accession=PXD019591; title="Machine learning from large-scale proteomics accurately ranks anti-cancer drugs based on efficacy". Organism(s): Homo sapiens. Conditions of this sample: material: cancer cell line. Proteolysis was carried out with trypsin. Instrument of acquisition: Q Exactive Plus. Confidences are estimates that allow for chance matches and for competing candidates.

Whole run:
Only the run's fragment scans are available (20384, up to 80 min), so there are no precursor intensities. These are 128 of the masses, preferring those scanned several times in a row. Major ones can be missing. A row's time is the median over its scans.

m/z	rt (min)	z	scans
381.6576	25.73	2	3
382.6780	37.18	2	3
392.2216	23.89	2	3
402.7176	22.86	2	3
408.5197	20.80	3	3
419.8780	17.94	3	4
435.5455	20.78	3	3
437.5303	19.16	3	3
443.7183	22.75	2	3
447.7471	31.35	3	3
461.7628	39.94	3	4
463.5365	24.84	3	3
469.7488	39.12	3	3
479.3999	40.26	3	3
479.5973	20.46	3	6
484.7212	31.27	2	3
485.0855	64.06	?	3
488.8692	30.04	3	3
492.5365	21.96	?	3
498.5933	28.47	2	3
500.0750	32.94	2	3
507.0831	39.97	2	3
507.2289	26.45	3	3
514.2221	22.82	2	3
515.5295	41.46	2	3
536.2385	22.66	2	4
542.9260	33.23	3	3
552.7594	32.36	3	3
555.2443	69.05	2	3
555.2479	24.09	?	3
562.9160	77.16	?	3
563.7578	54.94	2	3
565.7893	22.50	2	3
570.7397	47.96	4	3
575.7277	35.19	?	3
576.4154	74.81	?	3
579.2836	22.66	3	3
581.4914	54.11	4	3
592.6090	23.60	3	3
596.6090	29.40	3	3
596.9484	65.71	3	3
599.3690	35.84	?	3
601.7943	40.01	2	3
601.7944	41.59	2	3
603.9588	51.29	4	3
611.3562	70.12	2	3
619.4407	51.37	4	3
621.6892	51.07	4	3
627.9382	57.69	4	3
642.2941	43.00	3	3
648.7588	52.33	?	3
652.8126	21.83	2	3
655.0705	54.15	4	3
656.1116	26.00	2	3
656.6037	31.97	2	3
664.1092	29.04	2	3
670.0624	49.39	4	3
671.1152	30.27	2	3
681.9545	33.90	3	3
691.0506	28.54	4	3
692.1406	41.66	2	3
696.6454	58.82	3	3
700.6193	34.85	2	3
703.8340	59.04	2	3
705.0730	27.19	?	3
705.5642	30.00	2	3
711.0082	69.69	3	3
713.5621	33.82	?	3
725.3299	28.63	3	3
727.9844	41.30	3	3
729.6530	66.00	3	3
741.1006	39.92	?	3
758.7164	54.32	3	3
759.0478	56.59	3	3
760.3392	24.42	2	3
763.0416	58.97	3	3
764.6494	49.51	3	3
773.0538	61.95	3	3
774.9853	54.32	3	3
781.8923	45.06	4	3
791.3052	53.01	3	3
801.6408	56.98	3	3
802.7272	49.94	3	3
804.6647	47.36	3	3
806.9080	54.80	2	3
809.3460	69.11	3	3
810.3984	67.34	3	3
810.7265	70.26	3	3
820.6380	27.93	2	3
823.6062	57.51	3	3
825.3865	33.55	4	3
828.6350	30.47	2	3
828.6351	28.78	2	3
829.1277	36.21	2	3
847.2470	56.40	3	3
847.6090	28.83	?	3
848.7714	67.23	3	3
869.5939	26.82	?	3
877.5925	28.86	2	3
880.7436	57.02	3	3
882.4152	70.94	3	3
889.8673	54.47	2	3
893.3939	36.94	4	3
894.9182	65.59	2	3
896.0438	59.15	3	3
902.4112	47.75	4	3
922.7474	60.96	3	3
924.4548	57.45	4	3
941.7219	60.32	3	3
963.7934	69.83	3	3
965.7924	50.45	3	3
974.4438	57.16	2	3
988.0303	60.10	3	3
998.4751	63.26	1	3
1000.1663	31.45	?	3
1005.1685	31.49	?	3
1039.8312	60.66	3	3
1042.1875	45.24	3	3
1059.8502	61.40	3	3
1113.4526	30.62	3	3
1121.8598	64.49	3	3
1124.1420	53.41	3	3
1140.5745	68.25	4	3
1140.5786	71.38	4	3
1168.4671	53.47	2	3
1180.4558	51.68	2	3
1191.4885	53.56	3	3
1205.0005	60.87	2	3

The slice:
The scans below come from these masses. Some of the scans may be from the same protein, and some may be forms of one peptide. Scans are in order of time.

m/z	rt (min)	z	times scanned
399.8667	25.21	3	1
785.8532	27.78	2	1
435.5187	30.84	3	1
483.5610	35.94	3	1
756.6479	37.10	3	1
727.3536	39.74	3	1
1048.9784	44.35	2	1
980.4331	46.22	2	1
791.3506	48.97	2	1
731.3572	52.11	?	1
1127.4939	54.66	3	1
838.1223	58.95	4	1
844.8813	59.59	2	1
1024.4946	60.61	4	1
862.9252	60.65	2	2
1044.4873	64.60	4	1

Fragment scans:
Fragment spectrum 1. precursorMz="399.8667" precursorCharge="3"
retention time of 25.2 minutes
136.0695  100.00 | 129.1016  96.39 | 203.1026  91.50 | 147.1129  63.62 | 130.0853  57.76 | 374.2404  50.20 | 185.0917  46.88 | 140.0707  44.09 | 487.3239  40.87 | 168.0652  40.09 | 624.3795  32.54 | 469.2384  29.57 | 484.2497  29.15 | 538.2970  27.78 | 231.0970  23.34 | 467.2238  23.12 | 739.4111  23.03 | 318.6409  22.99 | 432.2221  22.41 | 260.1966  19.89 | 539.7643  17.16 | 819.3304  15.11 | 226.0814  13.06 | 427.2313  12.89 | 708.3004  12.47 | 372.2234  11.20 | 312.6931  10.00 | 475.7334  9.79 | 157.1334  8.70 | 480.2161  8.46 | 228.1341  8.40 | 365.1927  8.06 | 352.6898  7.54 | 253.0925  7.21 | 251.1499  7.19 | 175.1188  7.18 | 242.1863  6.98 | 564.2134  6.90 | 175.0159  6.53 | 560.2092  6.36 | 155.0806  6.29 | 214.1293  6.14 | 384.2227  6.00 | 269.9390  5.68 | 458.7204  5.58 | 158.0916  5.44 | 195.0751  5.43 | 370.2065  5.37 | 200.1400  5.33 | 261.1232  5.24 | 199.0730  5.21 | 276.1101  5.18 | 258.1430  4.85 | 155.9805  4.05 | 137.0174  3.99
Hits:
- TENNDHINLK (0.99)
Source protein: Small ubiquitin-related modifier 2 (SUMO2, P61956)
Fragment matches:
- y1-H2O, 129.10
- y1-NH3, 130.09
- y1, 147.11
- int(IN-CO), 200.14
- a2, 203.10
- int(IN), 228.13
- b2, 231.10
- y2-H2O, 242.19
- int(HI), 251.15
- int(DH), 253.09
- y2, 260.20
- y5^2+, 312.69
- int(HIN), 365.19
- y6^2+, 370.21
- y3, 374.24
- y7^2+, 427.23
- y8-NH3^2+, 475.73
- int(NDHI), 480.22
- y8^2+, 484.25
- y4, 487.32
- y9-H2O^2+, 539.76
- y5, 624.38
- y6, 739.41

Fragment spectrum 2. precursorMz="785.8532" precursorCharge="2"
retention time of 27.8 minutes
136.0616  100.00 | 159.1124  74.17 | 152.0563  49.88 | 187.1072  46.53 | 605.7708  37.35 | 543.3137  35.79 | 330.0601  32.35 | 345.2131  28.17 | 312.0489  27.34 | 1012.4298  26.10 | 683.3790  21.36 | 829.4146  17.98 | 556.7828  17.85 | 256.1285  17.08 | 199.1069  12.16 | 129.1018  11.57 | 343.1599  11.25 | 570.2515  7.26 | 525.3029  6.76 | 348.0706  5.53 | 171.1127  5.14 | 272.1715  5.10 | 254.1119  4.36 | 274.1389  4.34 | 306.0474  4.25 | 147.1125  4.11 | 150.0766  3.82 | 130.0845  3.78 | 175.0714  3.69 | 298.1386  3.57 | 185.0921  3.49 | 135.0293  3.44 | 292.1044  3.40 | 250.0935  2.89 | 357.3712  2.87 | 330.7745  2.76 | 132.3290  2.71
Hits:
- SVSSPTSSNT(+79.97)PTPTK (0.50)
- SVSSPTSS(+79.97)NTPTPTK (0.25)
- SVSSPTS(+79.97)SNTPTPTK (0.20)
Localization is not certain.
Source protein: Cytospin-B (SPECC1, Q5M775)
Fragment matches (first sequence):
- y1-H2O, 129.10
- y1-NH3, 130.08
- y1, 147.11
- a2, 159.11
- int(PT-CO), 171.11
- int(SS), 175.07
- int(SP), 185.09
- b2, 187.11
- int(PT), 199.11
- b3-H2O, 256.13
- b3, 274.14
- b4-H2O, 343.16
- y3, 345.21
- y5-H2O, 525.30
- y5, 543.31
- y11-H3PO4^2+, 556.78
- y11^2+, 605.77
- y9, 1012.43

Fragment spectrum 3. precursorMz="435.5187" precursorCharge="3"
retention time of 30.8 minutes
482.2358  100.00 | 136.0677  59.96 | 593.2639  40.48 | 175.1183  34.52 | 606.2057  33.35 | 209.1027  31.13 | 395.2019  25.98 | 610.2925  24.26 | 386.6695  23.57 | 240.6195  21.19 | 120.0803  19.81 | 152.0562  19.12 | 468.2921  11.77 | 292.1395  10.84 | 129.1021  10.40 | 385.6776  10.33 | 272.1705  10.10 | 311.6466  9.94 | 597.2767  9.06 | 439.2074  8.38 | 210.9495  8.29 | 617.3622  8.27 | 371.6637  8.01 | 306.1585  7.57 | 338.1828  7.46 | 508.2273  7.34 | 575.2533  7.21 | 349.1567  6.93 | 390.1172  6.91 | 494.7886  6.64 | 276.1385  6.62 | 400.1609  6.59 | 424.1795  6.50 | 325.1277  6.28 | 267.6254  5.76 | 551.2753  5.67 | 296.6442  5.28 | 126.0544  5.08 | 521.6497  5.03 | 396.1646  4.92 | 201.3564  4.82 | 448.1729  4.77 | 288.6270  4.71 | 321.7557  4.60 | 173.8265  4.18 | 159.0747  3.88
Hits:
- AHT(+79.97)FSAQSGYR (0.95)
Source protein: Discoidin, CUB and LCCL domain-containing protein 1 (DCBLD1, Q8N8Z6)
Fragment matches:
- imm F, 120.08
- int(SA), 159.07
- y1, 175.12
- b2, 209.10
- b3-H3PO4, 292.14
- y5-H2O^2+, 296.64
- y2, 338.18
- b3, 390.12
- y3, 395.20
- b4-H3PO4, 439.21
- y4, 482.24
- y5-NH3, 593.26
- b6-H3PO4, 597.28
- b5-H2O, 606.21
- y5, 610.29

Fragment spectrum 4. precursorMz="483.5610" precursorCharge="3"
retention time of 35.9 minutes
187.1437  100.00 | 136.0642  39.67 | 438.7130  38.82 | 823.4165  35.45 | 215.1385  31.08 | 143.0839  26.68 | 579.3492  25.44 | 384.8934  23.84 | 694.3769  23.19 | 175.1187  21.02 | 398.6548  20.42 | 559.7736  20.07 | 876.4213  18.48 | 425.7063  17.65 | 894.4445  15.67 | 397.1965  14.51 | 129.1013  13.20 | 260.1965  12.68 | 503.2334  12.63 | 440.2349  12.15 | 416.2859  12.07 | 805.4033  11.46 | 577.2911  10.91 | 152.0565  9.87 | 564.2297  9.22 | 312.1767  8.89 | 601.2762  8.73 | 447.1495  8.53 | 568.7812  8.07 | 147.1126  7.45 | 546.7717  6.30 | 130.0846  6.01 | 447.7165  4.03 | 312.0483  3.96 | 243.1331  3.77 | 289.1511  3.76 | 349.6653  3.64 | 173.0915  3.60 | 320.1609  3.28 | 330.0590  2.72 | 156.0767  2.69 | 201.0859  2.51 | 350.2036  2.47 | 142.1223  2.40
Hits:
- TILETS(+79.97)FHQHR (0.95)
Source protein: Cytospin-B (SPECC1, Q5M775)
Fragment matches:
- y1, 175.12
- a2, 187.14
- b2, 215.14
- y4^2+, 289.15
- y2, 312.18
- y6-H3PO4^2+, 397.20
- y3, 440.23
- y7-H3PO4^2+, 447.72
- y9-H3PO4^2+, 568.78
- y4, 577.29

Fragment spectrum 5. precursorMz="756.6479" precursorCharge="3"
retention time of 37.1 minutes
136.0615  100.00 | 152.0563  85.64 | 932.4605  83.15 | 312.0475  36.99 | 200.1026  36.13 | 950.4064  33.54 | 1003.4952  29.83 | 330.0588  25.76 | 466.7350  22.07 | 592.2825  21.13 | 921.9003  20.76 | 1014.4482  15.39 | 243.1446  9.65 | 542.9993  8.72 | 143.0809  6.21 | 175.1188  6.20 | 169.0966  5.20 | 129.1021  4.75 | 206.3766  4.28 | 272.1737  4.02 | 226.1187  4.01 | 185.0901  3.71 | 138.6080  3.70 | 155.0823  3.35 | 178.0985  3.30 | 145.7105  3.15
Hits:
- AAGAGGS(+79.97)GSESDHTAPSGVGSSWR (0.35)
- AAGAGGSGSES(+79.97)DHTAPSGVGSSWR (0.25)
- AAGAGGSGS(+79.97)ESDHTAPSGVGSSWR (0.25)
- AAGAGGSGSESDHT(+79.97)APSGVGSSWR (0.05)
Localization is not certain.
Source protein: Segment polarity protein dishevelled homolog DVL-1 (DVL1, O14640)
Fragment matches (first sequence):
- b2, 143.08
- int(AP), 169.10
- y1, 175.12
- int(PS), 185.09
- b3, 200.10
- y9^2+, 466.74
- y5, 592.28
- y19-H3PO4^2+, 921.90
- y9, 932.46
- y20-H3PO4^2+, 950.41
- y10, 1003.50
- y22-H3PO4^2+, 1014.45

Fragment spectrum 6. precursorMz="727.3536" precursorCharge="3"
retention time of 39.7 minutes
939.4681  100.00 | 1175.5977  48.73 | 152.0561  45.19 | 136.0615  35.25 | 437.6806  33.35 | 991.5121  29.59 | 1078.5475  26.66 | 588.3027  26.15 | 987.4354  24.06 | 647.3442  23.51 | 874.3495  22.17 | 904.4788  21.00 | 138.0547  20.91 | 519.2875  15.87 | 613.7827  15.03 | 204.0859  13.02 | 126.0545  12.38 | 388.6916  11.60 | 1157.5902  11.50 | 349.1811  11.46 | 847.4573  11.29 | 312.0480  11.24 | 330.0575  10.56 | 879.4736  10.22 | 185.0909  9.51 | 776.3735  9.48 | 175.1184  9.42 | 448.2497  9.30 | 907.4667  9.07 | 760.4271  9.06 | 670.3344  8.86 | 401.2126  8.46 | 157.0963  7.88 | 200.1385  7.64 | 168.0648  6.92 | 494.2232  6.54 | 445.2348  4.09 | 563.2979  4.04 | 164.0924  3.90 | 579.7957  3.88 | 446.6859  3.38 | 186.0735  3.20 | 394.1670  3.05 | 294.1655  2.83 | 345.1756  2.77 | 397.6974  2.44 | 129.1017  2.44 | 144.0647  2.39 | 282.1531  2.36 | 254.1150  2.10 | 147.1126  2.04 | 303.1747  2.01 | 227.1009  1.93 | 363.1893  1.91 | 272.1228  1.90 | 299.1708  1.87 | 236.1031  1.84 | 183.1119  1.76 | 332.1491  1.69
Hits:
- HRS(+79.97)SISGSLPSSGSLQAVSSR (0.45)
- HRSS(+79.97)ISGSLPSSGSLQAVSSR (0.35)
- HRSSIS(+79.97)GSLPSSGSLQAVSSR (0.15)
Localization is not certain.
Source protein: Rab11 family-interacting protein 5 (RAB11FIP5, Q9BXF6)
Fragment matches (first sequence):
- int(PS-CO), 157.10
- y1, 175.12
- int(PS), 185.09
- int(PSS), 272.12
- b5-H3PO4^2+, 282.15
- b2, 294.17
- int(QAV), 299.17
- int(SISG), 345.18
- y3, 349.18
- b3-H3PO4, 363.19
- b7-H2O^2+, 394.17
- b8-H3PO4^2+, 397.70
- b8-H2O^2+, 437.68
- b8^2+, 446.69
- y4, 448.25
- b9-H2O^2+, 494.22
- y5, 519.29
- b5-H3PO4, 563.30
- y12^2+, 588.30
- y6, 647.34
- y7, 760.43
- y8, 847.46
- b8-H2O, 874.35
- y9, 904.48
- b9-H3PO4, 907.47
- b9-H2O, 987.44
- y10, 991.51
- y11, 1078.55
- y12-H2O, 1157.59
- y12, 1175.60

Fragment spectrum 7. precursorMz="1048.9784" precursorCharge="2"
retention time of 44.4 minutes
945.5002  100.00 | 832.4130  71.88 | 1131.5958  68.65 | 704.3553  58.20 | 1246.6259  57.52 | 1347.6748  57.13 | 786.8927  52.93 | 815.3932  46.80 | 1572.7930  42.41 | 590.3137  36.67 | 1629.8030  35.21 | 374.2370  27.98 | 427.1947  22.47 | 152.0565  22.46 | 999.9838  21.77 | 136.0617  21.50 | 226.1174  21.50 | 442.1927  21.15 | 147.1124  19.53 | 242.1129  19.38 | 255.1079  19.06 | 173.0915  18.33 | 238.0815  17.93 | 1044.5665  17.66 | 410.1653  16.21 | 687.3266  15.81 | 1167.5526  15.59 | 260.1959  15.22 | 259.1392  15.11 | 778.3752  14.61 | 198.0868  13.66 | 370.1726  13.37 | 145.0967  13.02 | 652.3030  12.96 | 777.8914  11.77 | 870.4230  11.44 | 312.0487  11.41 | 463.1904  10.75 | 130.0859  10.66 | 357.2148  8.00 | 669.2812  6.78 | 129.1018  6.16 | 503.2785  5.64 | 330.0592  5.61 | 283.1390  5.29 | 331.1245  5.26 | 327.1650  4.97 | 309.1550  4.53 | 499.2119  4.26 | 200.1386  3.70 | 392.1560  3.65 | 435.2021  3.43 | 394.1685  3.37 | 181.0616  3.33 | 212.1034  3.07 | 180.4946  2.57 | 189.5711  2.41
Hits:
- TAS(+79.97)QGPQTDSVIQNSENIK (0.95)
Source protein: Rho guanine nucleotide exchange factor 12 (ARHGEF12, Q9NZN5)
Fragment matches:
- y1-H2O, 129.10
- y1-NH3, 130.09
- a2, 145.10
- y1, 147.11
- b2, 173.09
- int(PQ), 226.12
- b3-H3PO4, 242.11
- y2, 260.20
- int(QGP), 283.14
- int(PQT-H2O), 309.16
- int(PQT), 327.17
- int(NSE), 331.12
- y3-NH3, 357.21
- b4-H3PO4, 370.17
- y3, 374.24
- b5-H3PO4, 427.19
- int(PQTD), 442.19
- y4, 503.28
- y5, 590.31
- b7-H3PO4, 652.30
- y6-NH3, 687.33
- y6, 704.36
- y14-H2O^2+, 777.89
- y14-NH3^2+, 778.38
- y14^2+, 786.89
- y7, 832.41
- y16-H2O^2+, 870.42
- y8, 945.50
- precursor-H3PO4^2+, 999.98
- y9, 1044.57
- y10, 1131.60
- b12-H3PO4, 1167.55
- y11, 1246.63
- y12, 1347.67
- y14, 1572.79
- y15, 1629.80

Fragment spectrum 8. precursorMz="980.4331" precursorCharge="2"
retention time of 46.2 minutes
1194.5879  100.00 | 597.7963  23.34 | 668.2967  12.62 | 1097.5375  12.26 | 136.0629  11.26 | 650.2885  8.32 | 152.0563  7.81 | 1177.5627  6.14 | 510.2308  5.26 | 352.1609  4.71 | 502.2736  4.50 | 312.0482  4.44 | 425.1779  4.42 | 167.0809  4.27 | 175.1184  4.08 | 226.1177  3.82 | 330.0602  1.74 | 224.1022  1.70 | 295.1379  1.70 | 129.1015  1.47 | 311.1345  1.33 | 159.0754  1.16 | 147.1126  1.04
Hits:
- SAGTGS(+79.97)PQPPSFTYAQQR (0.80)
- SAGT(+79.97)GSPQPPSFTYAQQR (0.05)
Localization is not certain.
Source protein: Zyxin (ZYX, Q15942)
Fragment matches (first sequence):
- b2, 159.08
- y1, 175.12
- int(PQ), 226.12
- y4, 502.27
- y10^2+, 597.80
- b8-H3PO4, 668.30
- y9, 1097.54
- y10-NH3, 1177.56
- y10, 1194.59

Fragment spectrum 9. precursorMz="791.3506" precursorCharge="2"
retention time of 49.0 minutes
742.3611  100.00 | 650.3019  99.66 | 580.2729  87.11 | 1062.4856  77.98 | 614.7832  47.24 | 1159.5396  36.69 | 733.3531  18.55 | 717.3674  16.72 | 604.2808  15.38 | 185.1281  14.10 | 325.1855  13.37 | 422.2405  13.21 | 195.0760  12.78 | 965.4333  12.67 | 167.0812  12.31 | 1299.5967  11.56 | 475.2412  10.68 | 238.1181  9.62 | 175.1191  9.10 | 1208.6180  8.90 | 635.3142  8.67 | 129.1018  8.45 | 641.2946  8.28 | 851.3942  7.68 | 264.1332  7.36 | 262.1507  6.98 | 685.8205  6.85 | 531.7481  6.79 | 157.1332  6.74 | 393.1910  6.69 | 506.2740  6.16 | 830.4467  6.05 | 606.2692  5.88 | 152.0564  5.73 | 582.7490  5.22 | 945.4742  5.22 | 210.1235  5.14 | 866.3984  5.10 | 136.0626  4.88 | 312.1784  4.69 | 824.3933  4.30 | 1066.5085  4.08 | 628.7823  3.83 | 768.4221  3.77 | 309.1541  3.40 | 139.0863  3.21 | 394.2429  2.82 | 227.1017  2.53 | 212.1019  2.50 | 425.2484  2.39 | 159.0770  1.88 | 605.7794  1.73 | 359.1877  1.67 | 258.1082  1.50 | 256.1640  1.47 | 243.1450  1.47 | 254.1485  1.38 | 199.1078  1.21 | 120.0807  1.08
Hits:
- IAAS(+79.97)PPNTDELMSR (0.99)
Source protein: TGF-beta-activated kinase 1 and MAP3K7-binding protein 2 (TAB2, Q9NYJ8)
Fragment matches:
- a2, 157.13
- y1, 175.12
- b2, 185.13
- int(PN), 212.10
- b3, 256.16
- y2, 262.15
- int(PPN), 309.15
- b4-H3PO4, 325.19
- y3, 393.19
- b5-H3PO4, 422.24
- y4, 506.27
- y9^2+, 531.75
- y10^2+, 580.27
- y11-H3PO4^2+, 614.78
- y5, 635.31
- y12-H3PO4^2+, 650.30
- y13-H3PO4^2+, 685.82
- precursor-H3PO4^2+, 742.36
- y7, 851.39
- y8, 965.43
- y9, 1062.49
- y10, 1159.54
- y12-H3PO4, 1299.60

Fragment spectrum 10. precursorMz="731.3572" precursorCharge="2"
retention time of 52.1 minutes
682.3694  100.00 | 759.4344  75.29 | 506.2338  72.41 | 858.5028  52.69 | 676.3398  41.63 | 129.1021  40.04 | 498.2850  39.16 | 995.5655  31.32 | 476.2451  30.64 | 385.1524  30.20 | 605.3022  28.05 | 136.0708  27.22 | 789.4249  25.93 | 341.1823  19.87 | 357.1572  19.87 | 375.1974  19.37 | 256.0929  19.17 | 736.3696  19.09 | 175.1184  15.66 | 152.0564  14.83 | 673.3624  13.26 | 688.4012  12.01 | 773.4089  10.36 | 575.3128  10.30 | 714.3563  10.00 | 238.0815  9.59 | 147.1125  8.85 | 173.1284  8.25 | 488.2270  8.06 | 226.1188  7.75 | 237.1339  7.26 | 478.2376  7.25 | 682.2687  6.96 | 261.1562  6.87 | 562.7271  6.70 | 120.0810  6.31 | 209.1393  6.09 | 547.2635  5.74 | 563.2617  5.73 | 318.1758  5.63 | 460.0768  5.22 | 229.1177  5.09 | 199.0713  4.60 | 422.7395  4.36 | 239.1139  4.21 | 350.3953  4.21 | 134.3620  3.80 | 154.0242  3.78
Hits:
- (+42.01)-S(+79.97)SGIHVALVTGGNK (0.55)
- (+42.01)-SS(+79.97)GIHVALVTGGNK (0.45)
Localization is not certain.
Source protein: Carbonyl reductase [NADPH] 1 (CBR1, P16152)
Fragment matches (first sequence):
- y1-H2O, 129.10
- y1, 147.11
- b2-H3PO4, 199.07
- int(HV-CO), 209.14
- int(HV), 237.13
- b3-H3PO4, 256.09
- y2, 261.16
- y3, 318.18
- y4, 375.20
- y5, 476.25
- y10^2+, 498.29
- b5-H3PO4, 506.23
- y6, 575.31
- b6-H3PO4, 605.30
- b7-H3PO4, 676.34
- precursor-H3PO4^2+, 682.37
- y7, 688.40
- y8, 759.43
- b8-H3PO4, 789.42
- y9, 858.50
- y10, 995.57

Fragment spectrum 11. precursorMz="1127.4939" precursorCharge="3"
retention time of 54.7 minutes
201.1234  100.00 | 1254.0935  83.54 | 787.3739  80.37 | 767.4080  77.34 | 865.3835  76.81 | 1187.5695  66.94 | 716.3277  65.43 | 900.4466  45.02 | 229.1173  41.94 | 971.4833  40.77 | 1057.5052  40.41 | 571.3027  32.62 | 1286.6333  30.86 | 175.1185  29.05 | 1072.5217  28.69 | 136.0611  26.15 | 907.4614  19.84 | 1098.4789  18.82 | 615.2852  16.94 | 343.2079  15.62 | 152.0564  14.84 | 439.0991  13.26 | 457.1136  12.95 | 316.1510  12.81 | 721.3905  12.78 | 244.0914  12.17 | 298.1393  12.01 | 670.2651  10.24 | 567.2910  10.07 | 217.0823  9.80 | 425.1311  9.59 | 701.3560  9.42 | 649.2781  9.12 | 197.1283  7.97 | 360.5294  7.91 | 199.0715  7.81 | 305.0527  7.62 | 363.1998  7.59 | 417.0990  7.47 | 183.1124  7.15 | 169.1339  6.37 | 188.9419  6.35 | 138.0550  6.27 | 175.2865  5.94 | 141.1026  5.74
Hits:
- DISEGGES(+79.97)PVVQSDEEEVQVDTALATSHTDR (0.65)
- DISEGGESPVVQS(+79.97)DEEEVQVDTALATSHTDR (0.25)
Localization is not certain.
Source protein: Dysbindin (DTNBP1, Q96EV8)
Fragment matches (first sequence):
- int(PV-CO), 169.13
- y1, 175.12
- int(PV), 197.13
- int(SE-H2O), 199.07
- a2, 201.12
- int(SE), 217.08
- b2, 229.12
- int(EGG), 244.09
- b3-H2O, 298.14
- b3, 316.15
- y5, 615.29
- b7-H2O, 670.27
- y6, 716.33
- y7, 787.37
- y8, 900.45
- y9, 971.48
- y10, 1072.52
- y11, 1187.57
- y12, 1286.63

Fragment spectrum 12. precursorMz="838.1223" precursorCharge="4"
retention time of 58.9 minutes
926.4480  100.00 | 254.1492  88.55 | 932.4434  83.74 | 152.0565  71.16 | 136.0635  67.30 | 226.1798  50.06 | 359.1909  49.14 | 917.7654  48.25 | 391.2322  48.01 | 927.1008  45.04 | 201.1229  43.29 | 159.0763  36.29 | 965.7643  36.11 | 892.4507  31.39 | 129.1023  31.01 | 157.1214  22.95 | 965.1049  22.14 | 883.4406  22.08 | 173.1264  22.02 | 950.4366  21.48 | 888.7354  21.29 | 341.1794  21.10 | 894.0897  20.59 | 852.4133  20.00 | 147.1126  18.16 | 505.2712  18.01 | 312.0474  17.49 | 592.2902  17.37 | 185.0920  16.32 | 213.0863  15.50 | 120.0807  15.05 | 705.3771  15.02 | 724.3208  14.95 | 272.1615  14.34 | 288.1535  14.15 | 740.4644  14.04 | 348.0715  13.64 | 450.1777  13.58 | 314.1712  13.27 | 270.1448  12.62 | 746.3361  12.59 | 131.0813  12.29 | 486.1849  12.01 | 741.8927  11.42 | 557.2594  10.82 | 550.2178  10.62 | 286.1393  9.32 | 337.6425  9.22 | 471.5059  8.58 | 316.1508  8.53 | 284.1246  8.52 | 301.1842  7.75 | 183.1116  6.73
Hits: unidentified

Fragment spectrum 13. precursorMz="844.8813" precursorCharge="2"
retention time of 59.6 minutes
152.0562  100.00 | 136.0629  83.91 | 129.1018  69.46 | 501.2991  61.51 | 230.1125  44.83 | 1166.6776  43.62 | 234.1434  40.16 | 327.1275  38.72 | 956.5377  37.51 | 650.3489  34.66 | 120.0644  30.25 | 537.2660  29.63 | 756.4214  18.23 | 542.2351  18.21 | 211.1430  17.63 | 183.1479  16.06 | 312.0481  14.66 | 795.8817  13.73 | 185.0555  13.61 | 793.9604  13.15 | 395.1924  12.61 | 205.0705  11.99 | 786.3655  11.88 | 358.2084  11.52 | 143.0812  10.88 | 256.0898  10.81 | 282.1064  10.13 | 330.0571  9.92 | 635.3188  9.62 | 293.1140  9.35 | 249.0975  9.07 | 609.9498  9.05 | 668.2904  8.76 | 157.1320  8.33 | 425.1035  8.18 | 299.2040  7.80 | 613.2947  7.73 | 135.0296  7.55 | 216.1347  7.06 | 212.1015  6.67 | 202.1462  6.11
Hits:
- AAS(+79.97)DPLLSSVS(+79.97)PAVSK (0.85)
- AAS(+79.97)DPLLSS(+79.97)VSPAVSK (0.10)
Localization is not certain.
Source protein: Transcription factor E3 (TFE3, P19532)
Fragment matches (first sequence):
- y1-H2O, 129.10
- b2, 143.08
- b3-H3PO4, 212.10
- y2-H2O, 216.13
- y2, 234.14
- b4-H3PO4, 327.13
- b4, 425.10
- y5, 501.30
- b6-H3PO4, 537.27
- b7-H3PO4, 650.35
- y6, 668.29
- y8-H3PO4, 756.42
- precursor-H3PO4^2+, 795.88
- y10-H3PO4, 956.54
- y12-H3PO4, 1166.68

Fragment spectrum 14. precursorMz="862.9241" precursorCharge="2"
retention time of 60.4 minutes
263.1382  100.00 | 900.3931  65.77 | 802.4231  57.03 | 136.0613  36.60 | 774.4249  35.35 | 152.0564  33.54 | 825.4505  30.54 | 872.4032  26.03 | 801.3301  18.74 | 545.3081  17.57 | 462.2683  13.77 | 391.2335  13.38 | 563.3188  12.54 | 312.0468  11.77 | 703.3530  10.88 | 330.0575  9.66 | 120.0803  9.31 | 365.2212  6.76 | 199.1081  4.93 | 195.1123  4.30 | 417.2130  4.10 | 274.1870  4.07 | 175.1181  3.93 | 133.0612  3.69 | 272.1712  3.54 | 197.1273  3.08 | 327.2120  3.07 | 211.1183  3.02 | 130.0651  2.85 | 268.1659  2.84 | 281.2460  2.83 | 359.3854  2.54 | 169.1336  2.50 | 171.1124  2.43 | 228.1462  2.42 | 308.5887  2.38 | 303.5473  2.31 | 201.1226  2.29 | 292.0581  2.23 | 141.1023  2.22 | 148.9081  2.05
Hits:
- ARVS(+79.97)SGYVPPPVATPF (0.45)
- ARVSS(+79.97)GYVPPPVATPF (0.35)
- another sequence or form (0.20)
Localization is not certain.
Source protein: Zyxin (ZYX, Q15942), if the peptide is right
Fragment matches (first sequence):
- imm F, 120.08
- int(VP-CO), 169.13
- int(VA), 171.11
- int(PP), 195.11
- int(VP), 197.13
- int(TP), 199.11
- b2-NH3, 211.12
- b2, 228.15
- y2, 263.14
- int(PVA), 268.17
- b3, 327.21
- int(VPPP), 391.23
- y4-H2O, 417.21
- int(PPPVA), 462.27
- int(PPPVAT), 563.32
- b7-H3PO4, 703.35
- b7, 801.33
- b8-H3PO4, 802.42
- y8, 825.45
- a8, 872.40
- b8, 900.39

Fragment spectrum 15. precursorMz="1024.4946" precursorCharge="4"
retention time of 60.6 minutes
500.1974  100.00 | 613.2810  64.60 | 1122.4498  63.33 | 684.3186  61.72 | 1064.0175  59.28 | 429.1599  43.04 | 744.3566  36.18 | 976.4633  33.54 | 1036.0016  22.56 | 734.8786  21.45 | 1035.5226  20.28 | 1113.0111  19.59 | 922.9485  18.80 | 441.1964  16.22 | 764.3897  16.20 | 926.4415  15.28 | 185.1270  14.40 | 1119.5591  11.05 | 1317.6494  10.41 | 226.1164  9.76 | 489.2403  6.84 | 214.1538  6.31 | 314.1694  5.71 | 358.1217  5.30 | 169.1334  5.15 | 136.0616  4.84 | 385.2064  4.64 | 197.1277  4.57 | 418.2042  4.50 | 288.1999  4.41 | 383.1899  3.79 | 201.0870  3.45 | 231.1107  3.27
Hits:
- LAEAPSPAPTPSPTPVEDLGPQTSTSPGRLS(+79.97)PDFAEELR (0.85)
- another sequence or form (0.15)
Source protein: a variant or close relative of Protein scribble homolog (SCRIB, Q14160)
Fragment matches:
- b2, 185.13
- y2, 288.20
- b3, 314.17
- int(PTPS), 383.19
- b4, 385.21
- int(PVED), 441.20
- y13-H3PO4^2+, 734.88
- y6, 764.39
- y17-H3PO4^2+, 922.95
- y8, 976.46
- y19-H3PO4^2+, 1035.52
- y20-H3PO4^2+, 1064.02
- y20^2+, 1113.01
- b12, 1119.56
- b14, 1317.65

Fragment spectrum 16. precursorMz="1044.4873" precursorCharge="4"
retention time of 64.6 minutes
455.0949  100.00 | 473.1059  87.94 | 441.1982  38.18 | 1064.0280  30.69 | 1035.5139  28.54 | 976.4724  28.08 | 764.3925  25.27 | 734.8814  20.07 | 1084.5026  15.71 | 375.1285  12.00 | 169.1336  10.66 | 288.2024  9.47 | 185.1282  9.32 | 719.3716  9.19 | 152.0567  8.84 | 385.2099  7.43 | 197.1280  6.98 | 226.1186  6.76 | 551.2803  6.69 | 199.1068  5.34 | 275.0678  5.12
Against scan 15, the neutral mass is about 79.97 Da heavier. The peaks in common include that scan's b2, b4, y2, y6 and y8.
Hits:
- LAEAPS(+79.97)PAPTPSPTPVEDLGPQTSTSPGRLS(+79.97)PDFAEELR (0.55)
- LAEAPSPAPTPSPT(+79.97)PVEDLGPQTSTSPGRLS(+79.97)PDFAEELR (0.15)
- LAEAPSPAPTPS(+79.97)PTPVEDLGPQTSTSPGRLS(+79.97)PDFAEELR (0.10)
- LAEAPSPAPT(+79.97)PSPTPVEDLGPQTSTSPGRLS(+79.97)PDFAEELR (0.05)
- another sequence or form (0.15)
Localization is not certain.
Source protein: a variant or close relative of Protein scribble homolog (SCRIB, Q14160)
Fragment matches (first sequence):
- int(PV-CO), 169.13
- b2, 185.13
- int(PV), 197.13
- int(PT), 199.11
- int(PQ), 226.12
- y2, 288.20
- b4, 385.21
- int(PVED), 441.20
- b6-H3PO4, 551.28
- b8-H3PO4, 719.37
- y13-H3PO4^2+, 734.88
- y6, 764.39
- y8, 976.47
- y19-H3PO4^2+, 1035.51
- y20-H3PO4^2+, 1064.03
- y19^2+, 1084.50

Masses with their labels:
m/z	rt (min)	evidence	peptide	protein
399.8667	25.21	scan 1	TENNDHINLK	SUMO2
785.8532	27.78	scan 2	SVSSPTSSNT(+79.97)PTPTK (site uncertain)	SPECC1
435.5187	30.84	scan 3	AHT(+79.97)FSAQSGYR	DCBLD1
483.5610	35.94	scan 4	TILETS(+79.97)FHQHR	SPECC1
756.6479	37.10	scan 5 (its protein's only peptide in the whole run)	AAGAGGS(+79.97)GSESDHTAPSGVGSSWR (site uncertain)	DVL1 (rests on one peptide)
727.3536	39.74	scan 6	HRS(+79.97)SISGSLPSSGSLQAVSSR (site uncertain)	RAB11FIP5
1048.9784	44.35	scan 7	TAS(+79.97)QGPQTDSVIQNSENIK	ARHGEF12
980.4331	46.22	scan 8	SAGTGS(+79.97)PQPPSFTYAQQR (site uncertain)	ZYX
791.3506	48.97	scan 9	IAAS(+79.97)PPNTDELMSR	TAB2
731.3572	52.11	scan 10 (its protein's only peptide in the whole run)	(+42.01)-S(+79.97)SGIHVALVTGGNK (site uncertain)	CBR1 (rests on one peptide)
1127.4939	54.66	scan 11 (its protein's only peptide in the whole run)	DISEGGES(+79.97)PVVQSDEEEVQVDTALATSHTDR (site uncertain)	DTNBP1 (rests on one peptide)
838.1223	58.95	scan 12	unknown	-
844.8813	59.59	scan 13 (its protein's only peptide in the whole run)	AAS(+79.97)DPLLSSVS(+79.97)PAVSK (site uncertain)	TFE3 (rests on one peptide)
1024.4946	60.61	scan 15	LAEAPSPAPTPSPTPVEDLGPQTSTSPGRLS(+79.97)PDFAEELR	a variant or close relative of SCRIB
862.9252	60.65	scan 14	ARVS(+79.97)SGYVPPPVATPF (only a guess)	ZYX, if the peptide is right
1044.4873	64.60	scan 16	LAEAPS(+79.97)PAPTPSPTPVEDLGPQTSTSPGRLS(+79.97)PDFAEELR (site uncertain)	a variant or close relative of SCRIB

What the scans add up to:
- Scans 2 and 4: 2 peptides of Cytospin-B (SPECC1, Q5M775). These scans cover residues 131-145 and 420-430 of its 1068 residues.